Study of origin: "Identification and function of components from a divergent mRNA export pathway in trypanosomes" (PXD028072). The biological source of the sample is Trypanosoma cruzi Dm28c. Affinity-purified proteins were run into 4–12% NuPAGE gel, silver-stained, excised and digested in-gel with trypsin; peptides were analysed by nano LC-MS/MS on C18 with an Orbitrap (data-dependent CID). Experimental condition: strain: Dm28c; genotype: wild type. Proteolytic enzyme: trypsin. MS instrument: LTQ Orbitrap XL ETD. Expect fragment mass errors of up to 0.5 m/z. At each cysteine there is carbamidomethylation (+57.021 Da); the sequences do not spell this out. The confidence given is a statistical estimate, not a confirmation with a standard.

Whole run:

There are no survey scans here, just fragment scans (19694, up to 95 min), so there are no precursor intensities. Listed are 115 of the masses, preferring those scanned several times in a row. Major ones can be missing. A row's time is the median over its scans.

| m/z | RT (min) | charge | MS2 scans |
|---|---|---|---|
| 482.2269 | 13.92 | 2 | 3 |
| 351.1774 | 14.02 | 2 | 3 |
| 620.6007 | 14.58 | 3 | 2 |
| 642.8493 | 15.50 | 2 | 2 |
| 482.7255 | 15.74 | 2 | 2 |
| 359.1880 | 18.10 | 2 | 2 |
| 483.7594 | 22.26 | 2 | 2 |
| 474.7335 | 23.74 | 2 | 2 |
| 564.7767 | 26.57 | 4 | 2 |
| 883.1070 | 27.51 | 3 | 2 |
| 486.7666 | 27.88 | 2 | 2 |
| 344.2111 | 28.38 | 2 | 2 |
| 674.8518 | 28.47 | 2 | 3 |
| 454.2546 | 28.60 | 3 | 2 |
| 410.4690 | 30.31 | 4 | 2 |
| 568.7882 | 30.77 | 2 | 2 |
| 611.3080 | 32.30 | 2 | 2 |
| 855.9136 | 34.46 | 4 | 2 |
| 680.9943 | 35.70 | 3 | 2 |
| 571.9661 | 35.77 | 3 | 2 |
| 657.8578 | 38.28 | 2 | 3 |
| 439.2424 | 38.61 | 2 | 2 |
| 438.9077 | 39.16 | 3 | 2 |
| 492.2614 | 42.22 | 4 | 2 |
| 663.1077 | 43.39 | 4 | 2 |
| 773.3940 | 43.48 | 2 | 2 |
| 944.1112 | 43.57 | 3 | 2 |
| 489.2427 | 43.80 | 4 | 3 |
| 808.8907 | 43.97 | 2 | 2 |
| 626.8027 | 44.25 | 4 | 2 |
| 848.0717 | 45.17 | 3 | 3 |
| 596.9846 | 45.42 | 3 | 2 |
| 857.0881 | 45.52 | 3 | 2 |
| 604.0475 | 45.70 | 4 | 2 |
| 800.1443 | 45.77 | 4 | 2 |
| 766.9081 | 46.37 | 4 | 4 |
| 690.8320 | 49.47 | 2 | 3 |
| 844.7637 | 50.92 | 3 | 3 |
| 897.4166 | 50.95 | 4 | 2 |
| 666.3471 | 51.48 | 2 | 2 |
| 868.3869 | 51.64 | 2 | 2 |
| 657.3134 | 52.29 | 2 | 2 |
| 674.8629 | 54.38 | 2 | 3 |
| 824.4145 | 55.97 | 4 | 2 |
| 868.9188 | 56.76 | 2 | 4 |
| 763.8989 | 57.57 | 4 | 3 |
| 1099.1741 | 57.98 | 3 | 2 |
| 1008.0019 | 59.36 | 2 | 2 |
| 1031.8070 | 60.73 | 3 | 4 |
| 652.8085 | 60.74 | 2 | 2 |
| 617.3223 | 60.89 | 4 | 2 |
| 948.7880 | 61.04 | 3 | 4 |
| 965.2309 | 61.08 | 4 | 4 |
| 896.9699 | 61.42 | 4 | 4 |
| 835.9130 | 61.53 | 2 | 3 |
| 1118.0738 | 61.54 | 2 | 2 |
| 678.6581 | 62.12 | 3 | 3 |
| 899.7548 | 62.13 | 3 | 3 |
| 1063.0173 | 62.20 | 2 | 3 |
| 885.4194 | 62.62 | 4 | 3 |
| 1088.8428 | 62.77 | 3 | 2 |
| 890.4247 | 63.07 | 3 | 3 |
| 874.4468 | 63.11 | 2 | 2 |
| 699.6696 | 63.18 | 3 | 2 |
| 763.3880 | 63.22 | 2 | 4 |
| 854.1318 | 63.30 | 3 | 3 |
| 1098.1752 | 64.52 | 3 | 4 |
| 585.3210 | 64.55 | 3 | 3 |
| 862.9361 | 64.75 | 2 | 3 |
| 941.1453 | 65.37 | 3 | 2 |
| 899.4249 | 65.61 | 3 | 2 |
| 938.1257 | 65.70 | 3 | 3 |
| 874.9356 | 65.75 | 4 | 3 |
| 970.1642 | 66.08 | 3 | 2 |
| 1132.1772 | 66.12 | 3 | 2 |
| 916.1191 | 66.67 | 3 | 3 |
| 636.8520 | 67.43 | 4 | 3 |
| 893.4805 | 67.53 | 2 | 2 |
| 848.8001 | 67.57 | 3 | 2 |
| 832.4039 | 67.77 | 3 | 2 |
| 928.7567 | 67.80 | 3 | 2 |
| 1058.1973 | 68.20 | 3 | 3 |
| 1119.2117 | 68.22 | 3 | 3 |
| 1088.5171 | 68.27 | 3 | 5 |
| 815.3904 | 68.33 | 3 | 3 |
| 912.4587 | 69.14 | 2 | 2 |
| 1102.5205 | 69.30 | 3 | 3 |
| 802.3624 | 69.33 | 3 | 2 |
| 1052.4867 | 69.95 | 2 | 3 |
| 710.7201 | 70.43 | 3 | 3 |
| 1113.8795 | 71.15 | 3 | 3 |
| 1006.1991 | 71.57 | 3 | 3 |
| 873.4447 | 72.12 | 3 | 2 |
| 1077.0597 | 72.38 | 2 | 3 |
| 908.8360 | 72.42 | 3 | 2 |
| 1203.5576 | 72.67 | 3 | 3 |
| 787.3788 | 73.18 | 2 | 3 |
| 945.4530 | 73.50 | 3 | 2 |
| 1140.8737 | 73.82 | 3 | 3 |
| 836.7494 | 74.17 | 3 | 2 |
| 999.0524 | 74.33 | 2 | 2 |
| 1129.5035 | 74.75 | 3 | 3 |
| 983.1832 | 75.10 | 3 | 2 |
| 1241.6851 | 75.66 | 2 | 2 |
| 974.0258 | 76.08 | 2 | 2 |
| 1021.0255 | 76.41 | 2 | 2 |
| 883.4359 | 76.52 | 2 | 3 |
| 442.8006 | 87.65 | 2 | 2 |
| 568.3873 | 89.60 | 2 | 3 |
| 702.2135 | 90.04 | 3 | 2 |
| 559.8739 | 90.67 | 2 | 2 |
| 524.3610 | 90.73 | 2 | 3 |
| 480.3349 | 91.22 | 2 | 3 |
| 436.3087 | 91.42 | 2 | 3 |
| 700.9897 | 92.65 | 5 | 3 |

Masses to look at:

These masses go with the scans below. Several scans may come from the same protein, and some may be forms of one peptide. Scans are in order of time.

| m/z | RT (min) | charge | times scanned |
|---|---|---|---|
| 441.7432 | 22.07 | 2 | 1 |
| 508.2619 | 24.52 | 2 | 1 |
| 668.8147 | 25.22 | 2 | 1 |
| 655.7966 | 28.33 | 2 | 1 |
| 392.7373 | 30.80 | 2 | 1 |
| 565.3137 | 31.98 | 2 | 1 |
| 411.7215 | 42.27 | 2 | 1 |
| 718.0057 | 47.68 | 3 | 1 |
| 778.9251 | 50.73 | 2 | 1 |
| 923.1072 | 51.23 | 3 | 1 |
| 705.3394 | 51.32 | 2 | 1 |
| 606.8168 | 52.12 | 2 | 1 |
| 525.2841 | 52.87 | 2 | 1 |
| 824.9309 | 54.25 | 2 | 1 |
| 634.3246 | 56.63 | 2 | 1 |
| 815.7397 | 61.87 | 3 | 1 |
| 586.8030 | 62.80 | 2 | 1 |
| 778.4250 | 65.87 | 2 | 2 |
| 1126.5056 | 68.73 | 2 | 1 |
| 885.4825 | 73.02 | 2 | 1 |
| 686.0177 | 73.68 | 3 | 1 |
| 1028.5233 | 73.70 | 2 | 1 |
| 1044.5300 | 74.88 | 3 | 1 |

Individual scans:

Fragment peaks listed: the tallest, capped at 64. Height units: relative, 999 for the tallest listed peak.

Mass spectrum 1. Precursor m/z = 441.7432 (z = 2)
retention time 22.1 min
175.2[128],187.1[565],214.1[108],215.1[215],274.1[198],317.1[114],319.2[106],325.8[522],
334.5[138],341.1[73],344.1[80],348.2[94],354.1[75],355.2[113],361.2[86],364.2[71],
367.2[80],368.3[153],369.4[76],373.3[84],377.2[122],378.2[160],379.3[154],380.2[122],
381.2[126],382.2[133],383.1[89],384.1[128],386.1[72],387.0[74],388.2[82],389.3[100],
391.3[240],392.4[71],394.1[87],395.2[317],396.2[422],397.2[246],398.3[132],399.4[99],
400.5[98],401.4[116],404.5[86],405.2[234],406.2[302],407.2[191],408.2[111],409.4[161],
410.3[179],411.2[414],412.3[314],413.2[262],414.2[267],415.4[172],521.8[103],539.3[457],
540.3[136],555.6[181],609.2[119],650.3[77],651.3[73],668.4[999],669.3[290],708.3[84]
Peptide: TLEQHVR (prob. 99%)
Fragment annotation: 175.2 = y1; 187.1 = a2; 215.1 = b2; 274.1 = y2; 344.1 = b3; 411.2 = y3; 539.3 = y4; 540.3 = y4 iso1; 609.2 = b5; 650.3 = y5-H2O; 668.4 = y5; 669.3 = y5 iso1; 708.3 = b6

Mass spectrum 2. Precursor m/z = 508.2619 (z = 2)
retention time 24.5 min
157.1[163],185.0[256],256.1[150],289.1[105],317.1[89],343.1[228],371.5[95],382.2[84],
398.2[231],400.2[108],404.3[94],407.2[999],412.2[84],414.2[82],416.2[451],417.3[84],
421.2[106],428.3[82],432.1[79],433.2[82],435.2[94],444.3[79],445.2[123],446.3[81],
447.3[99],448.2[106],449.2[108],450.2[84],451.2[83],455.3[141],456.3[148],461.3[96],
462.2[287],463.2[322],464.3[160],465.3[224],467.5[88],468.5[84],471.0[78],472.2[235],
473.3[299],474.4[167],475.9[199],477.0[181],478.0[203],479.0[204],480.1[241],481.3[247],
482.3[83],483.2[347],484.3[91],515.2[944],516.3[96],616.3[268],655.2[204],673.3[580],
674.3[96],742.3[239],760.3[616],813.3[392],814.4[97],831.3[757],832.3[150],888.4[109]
Peptide: AIASGTPENR (prob. 99%)
Fragment annotation: 157.1 = a2 or y1-H2O; 185.0 = b2; 256.1 = b3; 289.1 = y2; 343.1 = b4; 382.2 = b5-H2O; 400.2 = b5; 416.2 = y8++; 483.2 = b6-H2O; 484.3 = b6-H2O iso1; 515.2 = y4; 516.3 = y4 iso1; 616.3 = y5; 655.2 = y6-H2O; 673.3 = y6; 674.3 = y6 iso1; 742.3 = y7-H2O; 760.3 = y7; 831.3 = y8; 832.3 = y8 iso1

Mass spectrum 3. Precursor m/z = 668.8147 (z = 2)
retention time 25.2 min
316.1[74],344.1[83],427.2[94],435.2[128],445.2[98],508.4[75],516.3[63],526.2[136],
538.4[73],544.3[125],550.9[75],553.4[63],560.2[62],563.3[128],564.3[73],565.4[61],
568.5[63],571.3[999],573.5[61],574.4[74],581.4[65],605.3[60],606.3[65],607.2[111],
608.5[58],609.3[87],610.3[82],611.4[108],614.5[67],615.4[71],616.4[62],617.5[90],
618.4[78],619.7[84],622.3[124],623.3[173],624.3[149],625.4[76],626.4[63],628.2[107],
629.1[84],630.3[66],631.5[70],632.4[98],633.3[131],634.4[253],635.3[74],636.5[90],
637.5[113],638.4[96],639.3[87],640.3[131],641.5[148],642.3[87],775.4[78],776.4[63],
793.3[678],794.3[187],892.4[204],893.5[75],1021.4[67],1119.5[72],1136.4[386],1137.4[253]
Peptide: TVDEVETQNSSK (prob. 99%)
Fragment annotation: 316.1 = b3; 427.2 = b4-H2O; 435.2 = y4; 445.2 = b4; 516.3 = a5; 526.2 = b5-H2O; 544.3 = b5; 563.3 = y5; 775.4 = y7-H2O; 793.3 = y7; 794.3 = y7 iso1; 892.4 = y8; 893.5 = y8 iso1; 1021.4 = y9; 1119.5 = y10-NH3; 1136.4 = y10; 1137.4 = y10 iso1

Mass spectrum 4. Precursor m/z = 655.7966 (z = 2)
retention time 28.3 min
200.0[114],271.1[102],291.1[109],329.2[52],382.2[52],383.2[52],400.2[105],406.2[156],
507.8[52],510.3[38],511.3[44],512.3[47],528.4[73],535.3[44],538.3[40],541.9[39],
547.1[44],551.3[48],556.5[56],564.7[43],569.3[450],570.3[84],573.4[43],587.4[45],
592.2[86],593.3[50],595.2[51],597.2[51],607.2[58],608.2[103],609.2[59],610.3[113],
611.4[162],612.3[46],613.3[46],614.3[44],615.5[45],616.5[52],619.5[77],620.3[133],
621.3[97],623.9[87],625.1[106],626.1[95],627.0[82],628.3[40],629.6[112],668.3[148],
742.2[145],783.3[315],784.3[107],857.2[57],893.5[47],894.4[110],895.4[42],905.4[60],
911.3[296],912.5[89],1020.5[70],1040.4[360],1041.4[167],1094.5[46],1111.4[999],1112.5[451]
Peptide: AQAEQDVYDSGK (prob. 99%)
Fragment annotation: 200.0 = b2; 271.1 = b3; 291.1 = y3; 382.2 = b4-H2O; 400.2 = b4; 406.2 = y4; 511.3 = b5-NH3; 551.3 = y5-H2O; 569.3 = y5; 570.3 = y5 iso1; 611.4 = y11-H2O++; 620.3 = y11++; 625.1 = b6-H2O; 668.3 = y6; 742.2 = b7; 783.3 = y7; 784.3 = y7 iso1; 894.4 = y8-NH3; 895.4 = y8-NH3 iso1; 905.4 = b8; 911.3 = y8; 912.5 = y8 iso1; 1020.5 = b9; 1040.4 = y9; 1041.4 = y9 iso1; 1111.4 = y10; 1112.5 = y10 iso1

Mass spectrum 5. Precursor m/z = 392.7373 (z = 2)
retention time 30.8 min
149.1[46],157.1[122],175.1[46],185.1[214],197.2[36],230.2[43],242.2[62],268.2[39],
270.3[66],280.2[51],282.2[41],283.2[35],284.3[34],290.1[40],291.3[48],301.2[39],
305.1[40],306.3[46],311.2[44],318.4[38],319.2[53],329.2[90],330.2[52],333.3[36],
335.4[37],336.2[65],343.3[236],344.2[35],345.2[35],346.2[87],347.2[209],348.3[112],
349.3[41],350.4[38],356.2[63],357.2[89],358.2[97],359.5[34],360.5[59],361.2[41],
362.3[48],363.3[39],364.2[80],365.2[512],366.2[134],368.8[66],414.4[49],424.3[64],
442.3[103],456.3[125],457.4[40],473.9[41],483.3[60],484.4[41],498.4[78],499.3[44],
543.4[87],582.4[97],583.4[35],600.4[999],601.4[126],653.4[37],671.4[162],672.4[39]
Peptide: IAGSLPAR (prob. 99%)
Fragment annotation: 157.1 = y1-H2O or a2; 175.1 = y1; 185.1 = b2; 242.2 = b3; 311.2 = b4-H2O; 329.2 = b4; 343.3 = y3; 424.3 = b5-H2O; 442.3 = b5; 456.3 = y4; 457.4 = y4 iso1; 543.4 = y5; 582.4 = y6-H2O or a7; 600.4 = y6; 601.4 = y6 iso1; 653.4 = y7-H2O; 671.4 = y7; 672.4 = y7 iso1

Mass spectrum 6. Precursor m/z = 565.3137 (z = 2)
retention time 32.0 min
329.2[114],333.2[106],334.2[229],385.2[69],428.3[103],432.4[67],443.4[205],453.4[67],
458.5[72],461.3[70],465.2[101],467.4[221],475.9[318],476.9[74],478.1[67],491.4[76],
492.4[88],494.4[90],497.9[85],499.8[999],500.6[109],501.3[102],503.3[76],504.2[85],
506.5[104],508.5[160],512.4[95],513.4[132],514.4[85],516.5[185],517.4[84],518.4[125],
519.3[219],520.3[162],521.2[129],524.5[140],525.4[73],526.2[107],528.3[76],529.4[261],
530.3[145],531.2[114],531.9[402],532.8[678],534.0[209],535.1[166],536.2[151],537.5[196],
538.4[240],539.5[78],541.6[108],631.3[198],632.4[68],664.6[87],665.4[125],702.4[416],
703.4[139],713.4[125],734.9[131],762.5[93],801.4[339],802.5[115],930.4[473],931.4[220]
Peptide: AKEVADEVLR (prob. 99%)
Fragment annotation: 329.2 = b3; 428.3 = b4; 631.3 = y5; 632.4 = y5 iso1; 702.4 = y6; 703.4 = y6 iso1; 801.4 = y7; 802.5 = y7 iso1; 930.4 = y8; 931.4 = y8 iso1

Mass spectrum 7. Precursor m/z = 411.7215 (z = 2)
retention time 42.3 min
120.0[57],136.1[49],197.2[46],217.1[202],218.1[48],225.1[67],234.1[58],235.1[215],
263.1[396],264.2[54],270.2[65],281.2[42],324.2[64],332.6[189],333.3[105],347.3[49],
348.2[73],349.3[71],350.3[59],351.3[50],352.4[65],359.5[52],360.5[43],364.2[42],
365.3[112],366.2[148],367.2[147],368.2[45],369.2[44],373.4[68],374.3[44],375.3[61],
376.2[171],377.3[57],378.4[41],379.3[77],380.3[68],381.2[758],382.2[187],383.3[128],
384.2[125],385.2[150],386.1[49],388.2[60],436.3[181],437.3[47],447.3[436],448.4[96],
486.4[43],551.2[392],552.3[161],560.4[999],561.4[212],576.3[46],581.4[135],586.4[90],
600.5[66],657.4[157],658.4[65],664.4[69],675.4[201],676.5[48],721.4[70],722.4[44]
Peptide: FDLGGVSK (prob. 90%)
Fragment annotation: 217.1 = y2-NH3; 234.1 = y2; 235.1 = a2; 263.1 = b2; 333.3 = y3; 348.2 = a3; 376.2 = b3; 377.3 = b3 iso1; 447.3 = y5; 448.4 = y5 iso1; 560.4 = y6; 561.4 = y6 iso1; 657.4 = y7-H2O; 675.4 = y7

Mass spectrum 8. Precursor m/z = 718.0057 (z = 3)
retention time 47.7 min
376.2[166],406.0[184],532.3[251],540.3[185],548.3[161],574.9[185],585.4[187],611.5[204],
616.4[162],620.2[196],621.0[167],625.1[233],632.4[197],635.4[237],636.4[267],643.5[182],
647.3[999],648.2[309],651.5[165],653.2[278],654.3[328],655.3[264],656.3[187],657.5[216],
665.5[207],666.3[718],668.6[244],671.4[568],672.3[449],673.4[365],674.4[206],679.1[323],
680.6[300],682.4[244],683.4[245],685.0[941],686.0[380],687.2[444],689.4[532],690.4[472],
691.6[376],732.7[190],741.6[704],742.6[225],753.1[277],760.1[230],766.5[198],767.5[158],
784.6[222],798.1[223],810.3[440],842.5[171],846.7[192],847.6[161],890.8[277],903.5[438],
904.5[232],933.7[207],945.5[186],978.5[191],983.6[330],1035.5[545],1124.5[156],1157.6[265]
Peptide: SVVSNAIIEQGDEYPDSGGSK (prob. 90%)
Fragment annotation: 532.3 = y6-H2O; 540.3 = b6-H2O; 620.2 = y12++; 647.3 = y7; 648.2 = y7 iso1; 671.4 = b7; 685.0 = y13++; 741.6 = y14++; 766.5 = b8-H2O; 784.6 = b8; 798.1 = y15++; 810.3 = y8; 890.8 = y17++; 983.6 = y19++

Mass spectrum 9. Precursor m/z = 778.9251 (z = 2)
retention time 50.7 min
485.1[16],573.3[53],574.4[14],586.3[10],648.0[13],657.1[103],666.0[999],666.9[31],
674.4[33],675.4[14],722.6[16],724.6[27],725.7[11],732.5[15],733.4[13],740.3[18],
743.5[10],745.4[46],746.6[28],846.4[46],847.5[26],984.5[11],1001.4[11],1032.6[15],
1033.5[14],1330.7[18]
Peptide: ILPGGSWTATPVTTR (prob. 99%)
Fragment annotation: 573.3 = y5; 574.4 = y5 iso1; 657.1 = y13-H2O++; 666.0 = y13++; 674.4 = y6; 675.4 = y6 iso1; 745.4 = y7; 846.4 = y8; 847.5 = y8 iso1

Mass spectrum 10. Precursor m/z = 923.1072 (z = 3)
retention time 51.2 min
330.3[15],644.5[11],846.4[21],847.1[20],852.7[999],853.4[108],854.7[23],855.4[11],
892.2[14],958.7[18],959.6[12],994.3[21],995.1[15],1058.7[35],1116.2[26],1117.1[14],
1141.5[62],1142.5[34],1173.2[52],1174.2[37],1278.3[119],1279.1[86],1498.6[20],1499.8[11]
Peptide: VLPLNDEALCTSGDYENLTEGSNKK (prob. 90%)
Fragment annotation: 852.7 = y23+++; 1058.7 = y19++; 1116.2 = y20++; 1173.2 = y21++; 1278.3 = y23++

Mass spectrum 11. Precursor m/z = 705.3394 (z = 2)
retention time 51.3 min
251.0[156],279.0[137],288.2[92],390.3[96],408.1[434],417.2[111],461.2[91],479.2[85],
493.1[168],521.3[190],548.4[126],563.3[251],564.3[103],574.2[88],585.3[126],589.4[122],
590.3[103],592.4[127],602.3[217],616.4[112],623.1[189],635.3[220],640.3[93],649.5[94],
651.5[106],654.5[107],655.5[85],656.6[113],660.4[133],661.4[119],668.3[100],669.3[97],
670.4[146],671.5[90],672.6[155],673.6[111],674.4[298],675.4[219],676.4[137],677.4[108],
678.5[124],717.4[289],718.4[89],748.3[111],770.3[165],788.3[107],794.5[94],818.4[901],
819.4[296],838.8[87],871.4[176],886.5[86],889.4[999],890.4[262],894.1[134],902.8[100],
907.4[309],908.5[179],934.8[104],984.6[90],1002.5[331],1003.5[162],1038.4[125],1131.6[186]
Peptide: MFEIATDNAEIR (prob. 99%)
Fragment annotation: 251.0 = a2; 279.0 = b2; 288.2 = y2; 408.1 = b3; 417.2 = y3; 521.3 = b4; 574.2 = b5-H2O; 585.3 = y5-NH3; 592.4 = b5; 602.3 = y5; 717.4 = y6; 718.4 = y6 iso1; 818.4 = y7; 819.4 = y7 iso1; 871.4 = y8-H2O; 889.4 = y8; 890.4 = y8 iso1; 1002.5 = y9; 1003.5 = y9 iso1; 1131.6 = y10

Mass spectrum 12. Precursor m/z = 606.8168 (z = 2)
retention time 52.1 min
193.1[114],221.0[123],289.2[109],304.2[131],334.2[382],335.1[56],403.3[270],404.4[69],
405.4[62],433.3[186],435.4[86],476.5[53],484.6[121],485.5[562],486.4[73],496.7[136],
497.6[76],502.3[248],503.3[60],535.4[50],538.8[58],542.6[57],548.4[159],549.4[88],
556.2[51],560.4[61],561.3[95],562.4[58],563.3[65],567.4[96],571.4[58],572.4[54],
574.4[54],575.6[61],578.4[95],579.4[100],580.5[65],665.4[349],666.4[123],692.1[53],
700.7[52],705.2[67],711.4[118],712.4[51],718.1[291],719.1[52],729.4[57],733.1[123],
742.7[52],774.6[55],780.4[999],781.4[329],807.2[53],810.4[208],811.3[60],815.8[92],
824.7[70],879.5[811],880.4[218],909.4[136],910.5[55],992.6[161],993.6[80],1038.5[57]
Peptide: GYIVDYVVER (prob. 99%)
Fragment annotation: 193.1 = a2; 221.0 = b2; 304.2 = y2; 334.2 = b3; 403.3 = y3; 404.4 = y3 iso1; 433.3 = b4; 496.7 = y8++; 502.3 = y4; 503.3 = y4 iso1; 548.4 = b5; 578.4 = y9++; 665.4 = y5; 666.4 = y5 iso1; 711.4 = b6; 712.4 = b6 iso1; 780.4 = y6; 781.4 = y6 iso1; 810.4 = b7; 811.3 = b7 iso1; 879.5 = y7; 880.4 = y7 iso1; 909.4 = b8; 910.5 = b8 iso1; 992.6 = y8; 993.6 = y8 iso1; 1038.5 = b9

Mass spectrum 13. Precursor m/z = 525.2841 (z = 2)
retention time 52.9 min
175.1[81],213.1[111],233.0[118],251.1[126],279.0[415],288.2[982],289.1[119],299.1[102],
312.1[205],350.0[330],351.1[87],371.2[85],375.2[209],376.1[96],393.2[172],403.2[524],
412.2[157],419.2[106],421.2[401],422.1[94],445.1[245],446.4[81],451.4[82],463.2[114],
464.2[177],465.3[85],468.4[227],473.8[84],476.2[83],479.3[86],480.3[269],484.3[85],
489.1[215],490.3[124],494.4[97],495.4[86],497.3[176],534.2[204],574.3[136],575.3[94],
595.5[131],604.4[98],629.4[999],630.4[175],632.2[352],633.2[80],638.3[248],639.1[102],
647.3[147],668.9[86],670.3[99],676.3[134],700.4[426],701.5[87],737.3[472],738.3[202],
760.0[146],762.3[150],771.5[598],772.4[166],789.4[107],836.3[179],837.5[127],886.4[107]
Peptide: YDAAILDIR (prob. 99%)
Fragment annotation: 175.1 = y1; 251.1 = a2; 279.0 = b2; 288.2 = y2; 350.0 = b3; 351.1 = b3 iso1; 403.2 = y3; 421.2 = b4; 422.1 = b4 iso1; 534.2 = b5; 629.4 = y5; 630.4 = y5 iso1; 647.3 = b6; 700.4 = y6; 701.5 = y6 iso1; 762.3 = b7; 771.5 = y7; 772.4 = y7 iso1; 886.4 = y8

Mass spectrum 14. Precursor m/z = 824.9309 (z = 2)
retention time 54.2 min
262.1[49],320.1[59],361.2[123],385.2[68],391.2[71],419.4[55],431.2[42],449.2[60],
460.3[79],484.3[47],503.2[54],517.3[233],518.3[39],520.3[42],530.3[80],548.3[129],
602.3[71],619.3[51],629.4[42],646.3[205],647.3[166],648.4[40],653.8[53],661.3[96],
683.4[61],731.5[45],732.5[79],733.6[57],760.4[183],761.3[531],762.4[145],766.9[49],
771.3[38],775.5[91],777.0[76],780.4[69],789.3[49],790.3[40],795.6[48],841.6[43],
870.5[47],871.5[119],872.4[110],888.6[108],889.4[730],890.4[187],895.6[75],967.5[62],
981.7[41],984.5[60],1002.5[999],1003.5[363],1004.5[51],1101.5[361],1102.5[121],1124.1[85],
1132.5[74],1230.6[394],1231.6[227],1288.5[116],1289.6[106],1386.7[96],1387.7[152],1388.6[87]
Peptide: VYGVEVLQDEGVVSR (prob. 99%)
Fragment annotation: 262.1 = y2; 320.1 = b3; 361.2 = y3; 391.2 = a4; 460.3 = y4; 517.3 = y5; 518.3 = y5 iso1; 520.3 = a5; 530.3 = b5-H2O; 548.3 = b5; 619.3 = a6; 646.3 = y6; 647.3 = b6; 648.4 = b6 iso1; 732.5 = a7; 760.4 = b7; 761.3 = y7; 762.4 = y7 iso1; 775.5 = y14++; 870.5 = b8-H2O; 871.5 = b8-NH3 or y8-H2O; 888.6 = b8; 889.4 = y8; 890.4 = y8 iso1; 984.5 = y9-H2O; 1002.5 = y9; 1101.5 = y10; 1102.5 = y10 iso1; 1132.5 = b10; 1230.6 = y11; 1231.6 = y11 iso1; 1288.5 = b12; 1289.6 = b12 iso1; 1386.7 = y13; 1387.7 = b13; 1388.6 = b13 iso1

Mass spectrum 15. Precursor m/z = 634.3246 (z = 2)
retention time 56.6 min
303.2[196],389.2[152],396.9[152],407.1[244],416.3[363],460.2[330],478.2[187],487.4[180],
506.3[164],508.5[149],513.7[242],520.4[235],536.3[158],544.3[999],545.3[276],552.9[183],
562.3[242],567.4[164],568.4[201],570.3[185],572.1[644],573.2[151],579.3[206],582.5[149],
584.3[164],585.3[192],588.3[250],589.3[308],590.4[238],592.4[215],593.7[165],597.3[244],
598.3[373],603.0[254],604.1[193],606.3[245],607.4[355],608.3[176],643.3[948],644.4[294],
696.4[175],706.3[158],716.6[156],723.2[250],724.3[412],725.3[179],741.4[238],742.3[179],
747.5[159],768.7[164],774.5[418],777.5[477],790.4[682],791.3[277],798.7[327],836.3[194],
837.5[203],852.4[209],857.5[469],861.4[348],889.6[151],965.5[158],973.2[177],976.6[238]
Peptide: SGFDAFVQLQR (prob. 99%)
Fragment annotation: 303.2 = y2; 389.2 = b4-H2O; 407.1 = b4; 416.3 = y3; 478.2 = b5; 544.3 = y4; 545.3 = y4 iso1; 562.3 = y9++; 643.3 = y5; 644.4 = y5 iso1; 706.3 = b7-H2O; 724.3 = b7; 725.3 = b7 iso1; 790.4 = y6; 791.3 = y6 iso1; 861.4 = y7; 965.5 = b9; 976.6 = y8

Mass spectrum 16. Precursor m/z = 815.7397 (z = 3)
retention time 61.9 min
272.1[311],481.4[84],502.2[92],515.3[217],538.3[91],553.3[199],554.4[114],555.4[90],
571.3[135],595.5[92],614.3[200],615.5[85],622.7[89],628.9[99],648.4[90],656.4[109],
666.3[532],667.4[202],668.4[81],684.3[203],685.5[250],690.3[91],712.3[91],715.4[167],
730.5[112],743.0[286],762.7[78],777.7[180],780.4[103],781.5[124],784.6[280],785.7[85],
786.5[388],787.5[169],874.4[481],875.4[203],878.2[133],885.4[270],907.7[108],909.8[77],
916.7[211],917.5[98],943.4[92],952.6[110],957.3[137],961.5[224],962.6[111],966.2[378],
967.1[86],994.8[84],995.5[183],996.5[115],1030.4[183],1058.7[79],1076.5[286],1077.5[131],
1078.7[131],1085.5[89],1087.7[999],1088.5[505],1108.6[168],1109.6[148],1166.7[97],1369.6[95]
Peptide: LSGSHSVIDVLGGFDSPYVGADPR (prob. 99%)
Fragment annotation: 272.1 = y2; 481.4 = y9++; 515.3 = y5; 614.3 = y6; 615.5 = y6 iso1; 685.5 = b14++; 743.0 = b15++; 781.5 = b8; 786.5 = b16++; 874.4 = y8; 875.4 = y8 iso1; 916.7 = b18++; 961.5 = y9; 962.6 = y9 iso1; 966.2 = b19++; 994.8 = b20++; 995.5 = b10; 996.5 = b10 iso1; 1058.7 = y10-H2O; 1076.5 = y10; 1077.5 = y10 iso1; 1078.7 = b22-H2O++; 1087.7 = b22++; 1108.6 = b11; 1109.6 = b11 iso1; 1166.7 = y23++; 1369.6 = b14

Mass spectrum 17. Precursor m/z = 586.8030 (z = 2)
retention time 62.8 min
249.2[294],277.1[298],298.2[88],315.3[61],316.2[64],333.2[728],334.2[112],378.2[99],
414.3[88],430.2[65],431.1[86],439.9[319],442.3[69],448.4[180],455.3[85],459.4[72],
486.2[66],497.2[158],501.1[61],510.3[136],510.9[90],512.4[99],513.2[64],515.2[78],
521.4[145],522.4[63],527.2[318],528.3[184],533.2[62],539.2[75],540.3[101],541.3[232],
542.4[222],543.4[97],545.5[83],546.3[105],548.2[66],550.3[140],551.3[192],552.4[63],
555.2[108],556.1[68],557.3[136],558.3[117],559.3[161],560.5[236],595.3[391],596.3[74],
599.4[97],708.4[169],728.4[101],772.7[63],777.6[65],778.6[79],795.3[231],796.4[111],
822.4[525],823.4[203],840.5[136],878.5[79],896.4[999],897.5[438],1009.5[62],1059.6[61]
Peptide: LYTSIFDWK (prob. 99%)
Fragment annotation: 249.2 = a2; 277.1 = b2; 298.2 = y4++; 315.3 = y2-H2O; 316.2 = y2-NH3; 333.2 = y2; 378.2 = b3; 430.2 = y3-H2O; 439.9 = y7-H2O++; 550.3 = a5; 595.3 = y4; 596.3 = y4 iso1; 708.4 = y5; 795.3 = y6; 796.4 = y6 iso1; 822.4 = b7-H2O; 823.4 = b7-H2O iso1; 840.5 = b7; 878.5 = y7-H2O; 896.4 = y7; 897.5 = y7 iso1; 1059.6 = y8

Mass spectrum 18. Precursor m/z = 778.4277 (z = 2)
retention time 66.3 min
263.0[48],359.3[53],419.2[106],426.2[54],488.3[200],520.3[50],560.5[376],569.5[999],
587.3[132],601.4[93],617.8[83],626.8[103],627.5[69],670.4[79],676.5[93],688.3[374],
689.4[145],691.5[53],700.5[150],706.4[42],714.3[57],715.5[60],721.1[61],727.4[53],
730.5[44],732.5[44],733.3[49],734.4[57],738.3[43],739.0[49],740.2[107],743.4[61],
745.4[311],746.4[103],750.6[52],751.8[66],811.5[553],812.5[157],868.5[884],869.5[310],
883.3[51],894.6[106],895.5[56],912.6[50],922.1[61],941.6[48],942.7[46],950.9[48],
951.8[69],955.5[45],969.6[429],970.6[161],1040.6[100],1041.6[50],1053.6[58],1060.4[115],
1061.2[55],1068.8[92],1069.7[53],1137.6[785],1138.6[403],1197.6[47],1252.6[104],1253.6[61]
Peptide: GVFDPATGPIIEALR (prob. 99%)
Fragment annotation: 359.3 = y3; 419.2 = b4; 488.3 = y4; 560.5 = y11-H2O++; 569.5 = y11++; 587.3 = b6; 601.4 = y5; 617.8 = y12-H2O++; 626.8 = y12++; 670.4 = b7-H2O; 688.3 = b7; 689.4 = b7 iso1; 700.5 = y13++; 727.4 = b8-H2O; 745.4 = b8; 746.4 = b8 iso1; 811.5 = y7; 812.5 = y7 iso1; 868.5 = y8; 869.5 = y8 iso1; 955.5 = b10; 969.6 = y9; 970.6 = y9 iso1; 1040.6 = y10; 1041.6 = y10 iso1; 1068.8 = b11; 1069.7 = b11 iso1; 1137.6 = y11; 1138.6 = y11 iso1; 1197.6 = b12; 1252.6 = y12; 1253.6 = y12 iso1

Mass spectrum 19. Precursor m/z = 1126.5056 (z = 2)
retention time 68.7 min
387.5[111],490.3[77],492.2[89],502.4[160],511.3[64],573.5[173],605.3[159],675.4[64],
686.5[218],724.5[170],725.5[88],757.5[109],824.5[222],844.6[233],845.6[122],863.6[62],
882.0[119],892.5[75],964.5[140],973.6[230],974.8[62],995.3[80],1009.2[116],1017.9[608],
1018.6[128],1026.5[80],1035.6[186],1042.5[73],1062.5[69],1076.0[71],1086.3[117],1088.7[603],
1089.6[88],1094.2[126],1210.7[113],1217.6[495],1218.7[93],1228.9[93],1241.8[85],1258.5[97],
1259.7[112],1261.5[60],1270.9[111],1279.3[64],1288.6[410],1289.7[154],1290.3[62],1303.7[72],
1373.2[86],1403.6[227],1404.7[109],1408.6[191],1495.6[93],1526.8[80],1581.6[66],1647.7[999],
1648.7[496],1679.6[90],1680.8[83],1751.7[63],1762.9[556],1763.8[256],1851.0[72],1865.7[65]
Peptide: SCEIDPFDAEDESALADVIR (prob. 99%)
Fragment annotation: 387.5 = y3; 490.3 = b4; 502.4 = y4; 573.5 = y5; 605.3 = b5; 686.5 = y6; 757.5 = y7; 824.5 = y15++; 844.6 = y8; 845.6 = y8 iso1; 882.0 = y16++; 964.5 = b8; 973.6 = y9; 974.8 = y9 iso1; 1035.6 = b9; 1088.7 = y10; 1089.6 = y10 iso1; 1217.6 = y11; 1218.7 = y11 iso1; 1261.5 = b11-H2O; 1288.6 = y12; 1289.7 = y12 iso1; 1403.6 = y13; 1404.7 = y13 iso1; 1408.6 = b12; 1495.6 = b13; 1647.7 = y15; 1648.7 = y15 iso1; 1679.6 = b15; 1762.9 = y16; 1763.8 = y16 iso1; 1865.7 = b17

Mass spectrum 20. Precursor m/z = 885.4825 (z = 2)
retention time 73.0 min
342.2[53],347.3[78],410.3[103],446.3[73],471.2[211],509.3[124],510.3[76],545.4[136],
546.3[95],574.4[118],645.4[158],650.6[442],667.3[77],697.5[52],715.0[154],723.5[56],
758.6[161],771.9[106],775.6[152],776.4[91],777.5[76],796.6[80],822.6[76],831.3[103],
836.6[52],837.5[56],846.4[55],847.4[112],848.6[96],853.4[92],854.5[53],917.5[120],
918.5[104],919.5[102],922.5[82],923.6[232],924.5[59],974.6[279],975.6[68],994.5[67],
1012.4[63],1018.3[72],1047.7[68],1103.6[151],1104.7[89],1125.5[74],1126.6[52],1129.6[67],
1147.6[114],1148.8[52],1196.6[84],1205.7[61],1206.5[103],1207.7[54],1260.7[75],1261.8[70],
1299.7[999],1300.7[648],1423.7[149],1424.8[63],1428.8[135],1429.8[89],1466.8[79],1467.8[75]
Peptide: DLLEPVESELAQVSIK (prob. 99%)
Fragment annotation: 342.2 = b3; 347.3 = y3; 446.3 = y4; 471.2 = b4; 574.4 = y5; 645.4 = y6; 650.6 = y12++; 667.3 = b6; 715.0 = y13++; 758.6 = y7; 796.6 = b7; 974.6 = y9; 975.6 = y9 iso1; 994.5 = b9-H2O; 1012.4 = b9; 1103.6 = y10; 1104.7 = y10 iso1; 1125.5 = b10; 1126.6 = b10 iso1; 1196.6 = b11; 1299.7 = y12; 1300.7 = y12 iso1; 1423.7 = b13; 1424.8 = b13 iso1; 1428.8 = y13; 1429.8 = y13 iso1

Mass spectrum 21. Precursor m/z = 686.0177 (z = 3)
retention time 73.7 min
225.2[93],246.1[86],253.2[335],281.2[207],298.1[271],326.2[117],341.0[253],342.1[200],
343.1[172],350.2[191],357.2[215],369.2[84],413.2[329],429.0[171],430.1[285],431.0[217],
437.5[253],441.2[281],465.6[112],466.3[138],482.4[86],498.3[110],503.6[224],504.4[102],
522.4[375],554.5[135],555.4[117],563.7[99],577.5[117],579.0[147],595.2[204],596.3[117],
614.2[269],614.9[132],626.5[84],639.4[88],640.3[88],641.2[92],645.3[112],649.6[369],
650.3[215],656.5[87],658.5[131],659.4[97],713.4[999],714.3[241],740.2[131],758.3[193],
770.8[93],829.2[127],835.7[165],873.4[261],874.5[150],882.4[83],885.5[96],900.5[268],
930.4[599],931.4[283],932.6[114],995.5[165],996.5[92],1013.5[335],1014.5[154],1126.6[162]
Peptide: ADTVEELAALIGCPVENVR (prob. 99%)
Fragment annotation: 357.2 = y6++; 369.2 = b4-H2O; 498.3 = b10-H2O++ or b5-H2O; 522.4 = y9++; 563.7 = b11++; 579.0 = y10++; 645.3 = b6; 649.6 = y12++; 713.4 = y6; 714.3 = y6 iso1; 758.3 = b7; 770.8 = y14++ or b15++; 835.7 = y15++; 873.4 = y7; 874.5 = y7 iso1; 882.4 = b9-H2O; 900.5 = b9; 930.4 = y8; 931.4 = y8 iso1; 932.6 = b18-H2O++; 1013.5 = b10; 1014.5 = b10 iso1; 1126.6 = b11

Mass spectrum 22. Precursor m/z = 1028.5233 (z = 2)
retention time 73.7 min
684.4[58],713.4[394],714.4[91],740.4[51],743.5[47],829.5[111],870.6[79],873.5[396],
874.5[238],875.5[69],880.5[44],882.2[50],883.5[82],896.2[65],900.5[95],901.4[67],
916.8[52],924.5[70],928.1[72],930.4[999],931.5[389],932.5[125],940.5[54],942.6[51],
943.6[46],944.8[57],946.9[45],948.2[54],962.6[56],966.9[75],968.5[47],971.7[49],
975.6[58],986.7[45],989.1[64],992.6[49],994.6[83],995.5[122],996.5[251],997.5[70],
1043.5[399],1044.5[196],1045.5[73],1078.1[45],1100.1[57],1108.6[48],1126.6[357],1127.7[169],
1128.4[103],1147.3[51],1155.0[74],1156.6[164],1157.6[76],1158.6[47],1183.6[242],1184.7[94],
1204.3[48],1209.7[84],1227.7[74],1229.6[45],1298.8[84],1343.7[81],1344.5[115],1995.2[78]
The same neutral mass as scan 21, in a different charge state and at about the same time. Recurring here: that scan's b9, b11, y6, y7 and y8.
Peptide: ADTVEELAALIGCPVENVR (prob. 90%)
Fragment annotation: 713.4 = y6; 714.4 = y6 iso1; 740.4 = b7-H2O; 829.5 = b8; 873.5 = y7; 874.5 = y7 iso1; 900.5 = b9; 901.4 = b9 iso1; 930.4 = y8; 931.5 = y8 iso1; 995.5 = b10-H2O; 996.5 = b10-NH3; 997.5 = b10-NH3 iso1; 1043.5 = y9; 1044.5 = y9 iso1; 1108.6 = b11-H2O; 1126.6 = b11; 1127.7 = b11 iso1; 1156.6 = y10; 1157.6 = y10 iso1; 1183.6 = b12; 1184.7 = b12 iso1; 1209.7 = y11-H2O; 1227.7 = y11; 1298.8 = y12; 1343.7 = b13

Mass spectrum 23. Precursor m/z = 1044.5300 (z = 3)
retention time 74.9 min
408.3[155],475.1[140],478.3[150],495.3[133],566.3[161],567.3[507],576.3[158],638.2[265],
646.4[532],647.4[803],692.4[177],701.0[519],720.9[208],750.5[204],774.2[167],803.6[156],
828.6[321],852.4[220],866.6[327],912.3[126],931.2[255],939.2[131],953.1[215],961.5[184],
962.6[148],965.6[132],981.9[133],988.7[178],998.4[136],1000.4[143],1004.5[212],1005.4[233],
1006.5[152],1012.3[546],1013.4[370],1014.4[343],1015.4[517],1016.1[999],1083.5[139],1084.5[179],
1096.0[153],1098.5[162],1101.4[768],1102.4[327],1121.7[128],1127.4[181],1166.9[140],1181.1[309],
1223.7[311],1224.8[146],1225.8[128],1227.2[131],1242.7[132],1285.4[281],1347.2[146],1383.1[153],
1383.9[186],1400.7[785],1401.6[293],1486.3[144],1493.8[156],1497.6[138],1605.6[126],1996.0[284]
Peptide: TPNSLLQ[+0.9840]EFAPQLSGFPTTNGPWATGDGVK (prob. 25%); or TPN[+0.9840]SLLQEFAPQLSGFPTTNGPWATGDGVK (prob. 20%); or TPNSLLQEFAPQLSGFPTTNGPWATGDGVK via the M+1 peak (prob. 5%); or TPNSLLQEFAPQLSGFPTTN[+0.9840]GPWATGDGVK (prob. 5%)
The 1 Da shift has two readings: isotope or deamidation.
Fragment annotation (first sequence): 475.1 = y5; 495.3 = b5-H2O; 576.3 = y6; 647.4 = y7; 701.0 = y14++; 720.9 = b13++; 774.2 = y15++; 866.6 = b16++; 912.3 = y9-H2O; 965.6 = b18++; 1015.4 = y20++; 1016.1 = b19++; 1083.5 = y11-H2O; 1084.5 = b10-H2O or y11-NH3; 1101.4 = y11; 1102.4 = y11 iso1; 1400.7 = y14; 1401.6 = y14 iso1

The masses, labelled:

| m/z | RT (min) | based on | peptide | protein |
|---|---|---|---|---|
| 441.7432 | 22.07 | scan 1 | TLEQHVR | fumarate reductase (NADH) (A0A2V2VT04) |
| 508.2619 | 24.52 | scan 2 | AIASGTPENR | ABC transporter (V5BXE1) |
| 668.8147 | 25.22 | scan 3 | TVDEVETQNSSK | fumarate reductase (NADH) (A0A2V2VT04) |
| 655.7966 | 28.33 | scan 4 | AQAEQDVYDSGK | fumarate reductase (NADH) (A0A2V2VT04) |
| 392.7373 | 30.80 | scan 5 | IAGSLPAR | fumarate reductase (NADH) (A0A2V2VT04) |
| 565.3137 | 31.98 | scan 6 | AKEVADEVLR | fumarate reductase (NADH) (A0A2V2VT04) |
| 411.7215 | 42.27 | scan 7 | FDLGGVSK | fumarate reductase (NADH) (A0A2V2VT04) |
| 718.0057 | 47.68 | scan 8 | SVVSNAIIEQGDEYPDSGGSK | fumarate reductase (NADH) (A0A2V2VT04) |
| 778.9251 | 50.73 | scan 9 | ILPGGSWTATPVTTR | ABC transporter (V5BXE1) |
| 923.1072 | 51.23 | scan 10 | VLPLNDEALCTSGDYENLTEGSNKK | fumarate reductase (NADH) (A0A2V2VT04) |
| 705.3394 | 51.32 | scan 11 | MFEIATDNAEIR | fumarate reductase (NADH) (A0A2V2VT04) |
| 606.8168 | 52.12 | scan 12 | GYIVDYVVER | fumarate reductase (NADH) (A0A2V2VT04) |
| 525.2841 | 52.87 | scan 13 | YDAAILDIR | ABC transporter (V5BXE1) |
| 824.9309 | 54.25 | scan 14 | VYGVEVLQDEGVVSR | fumarate reductase (NADH) (A0A2V2VT04) |
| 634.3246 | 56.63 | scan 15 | SGFDAFVQLQR | Uncharacterized protein (V5B3W9) |
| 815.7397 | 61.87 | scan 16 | LSGSHSVIDVLGGFDSPYVGADPR | ABC transporter (V5BXE1) |
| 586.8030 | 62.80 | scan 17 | LYTSIFDWK | fumarate reductase (NADH) (A0A2V2VT04) |
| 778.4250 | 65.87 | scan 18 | GVFDPATGPIIEALR | fumarate reductase (NADH) (A0A2V2VT04) |
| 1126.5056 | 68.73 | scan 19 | SCEIDPFDAEDESALADVIR | Uncharacterized protein (V5B3W9) |
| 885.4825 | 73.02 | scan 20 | DLLEPVESELAQVSIK | fumarate reductase (NADH) (A0A2V2VT04) |
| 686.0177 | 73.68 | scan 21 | ADTVEELAALIGCPVENVR | a variant or close relative of fumarate reductase (NADH) (A0A2V2VT04) |
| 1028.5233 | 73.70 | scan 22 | ADTVEELAALIGCPVENVR | a variant or close relative of fumarate reductase (NADH) (A0A2V2VT04) |
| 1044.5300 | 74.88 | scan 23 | TPNSLLQ[+0.9840]EFAPQLSGFPTTNGPWATGDGVK (only a guess) | fumarate reductase (NADH) (A0A2V2VT04), if the peptide is right |

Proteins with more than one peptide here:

- Scans 1, 3, 4, 5, 6, 7, 8, 10, 11, 12, 14, 17, 18, 20, 21 and 22: 15 peptides of fumarate reductase (NADH) (C4B63_15g18, A0A2V2VT04) or of its close relatives. Scan 23 may belong here too.
- Scans 2, 9, 13 and 16: 4 peptides of ABC transporter (TCDM_01947, V5BXE1). These scans cover residues 36-44, 105-114, 537-560 and 646-660 of its 664 residues.
- Scans 15 and 19: 2 peptides of Uncharacterized protein (TCDM_03413, V5B3W9). These scans cover residues 18-28 and 216-235 of its 756 residues.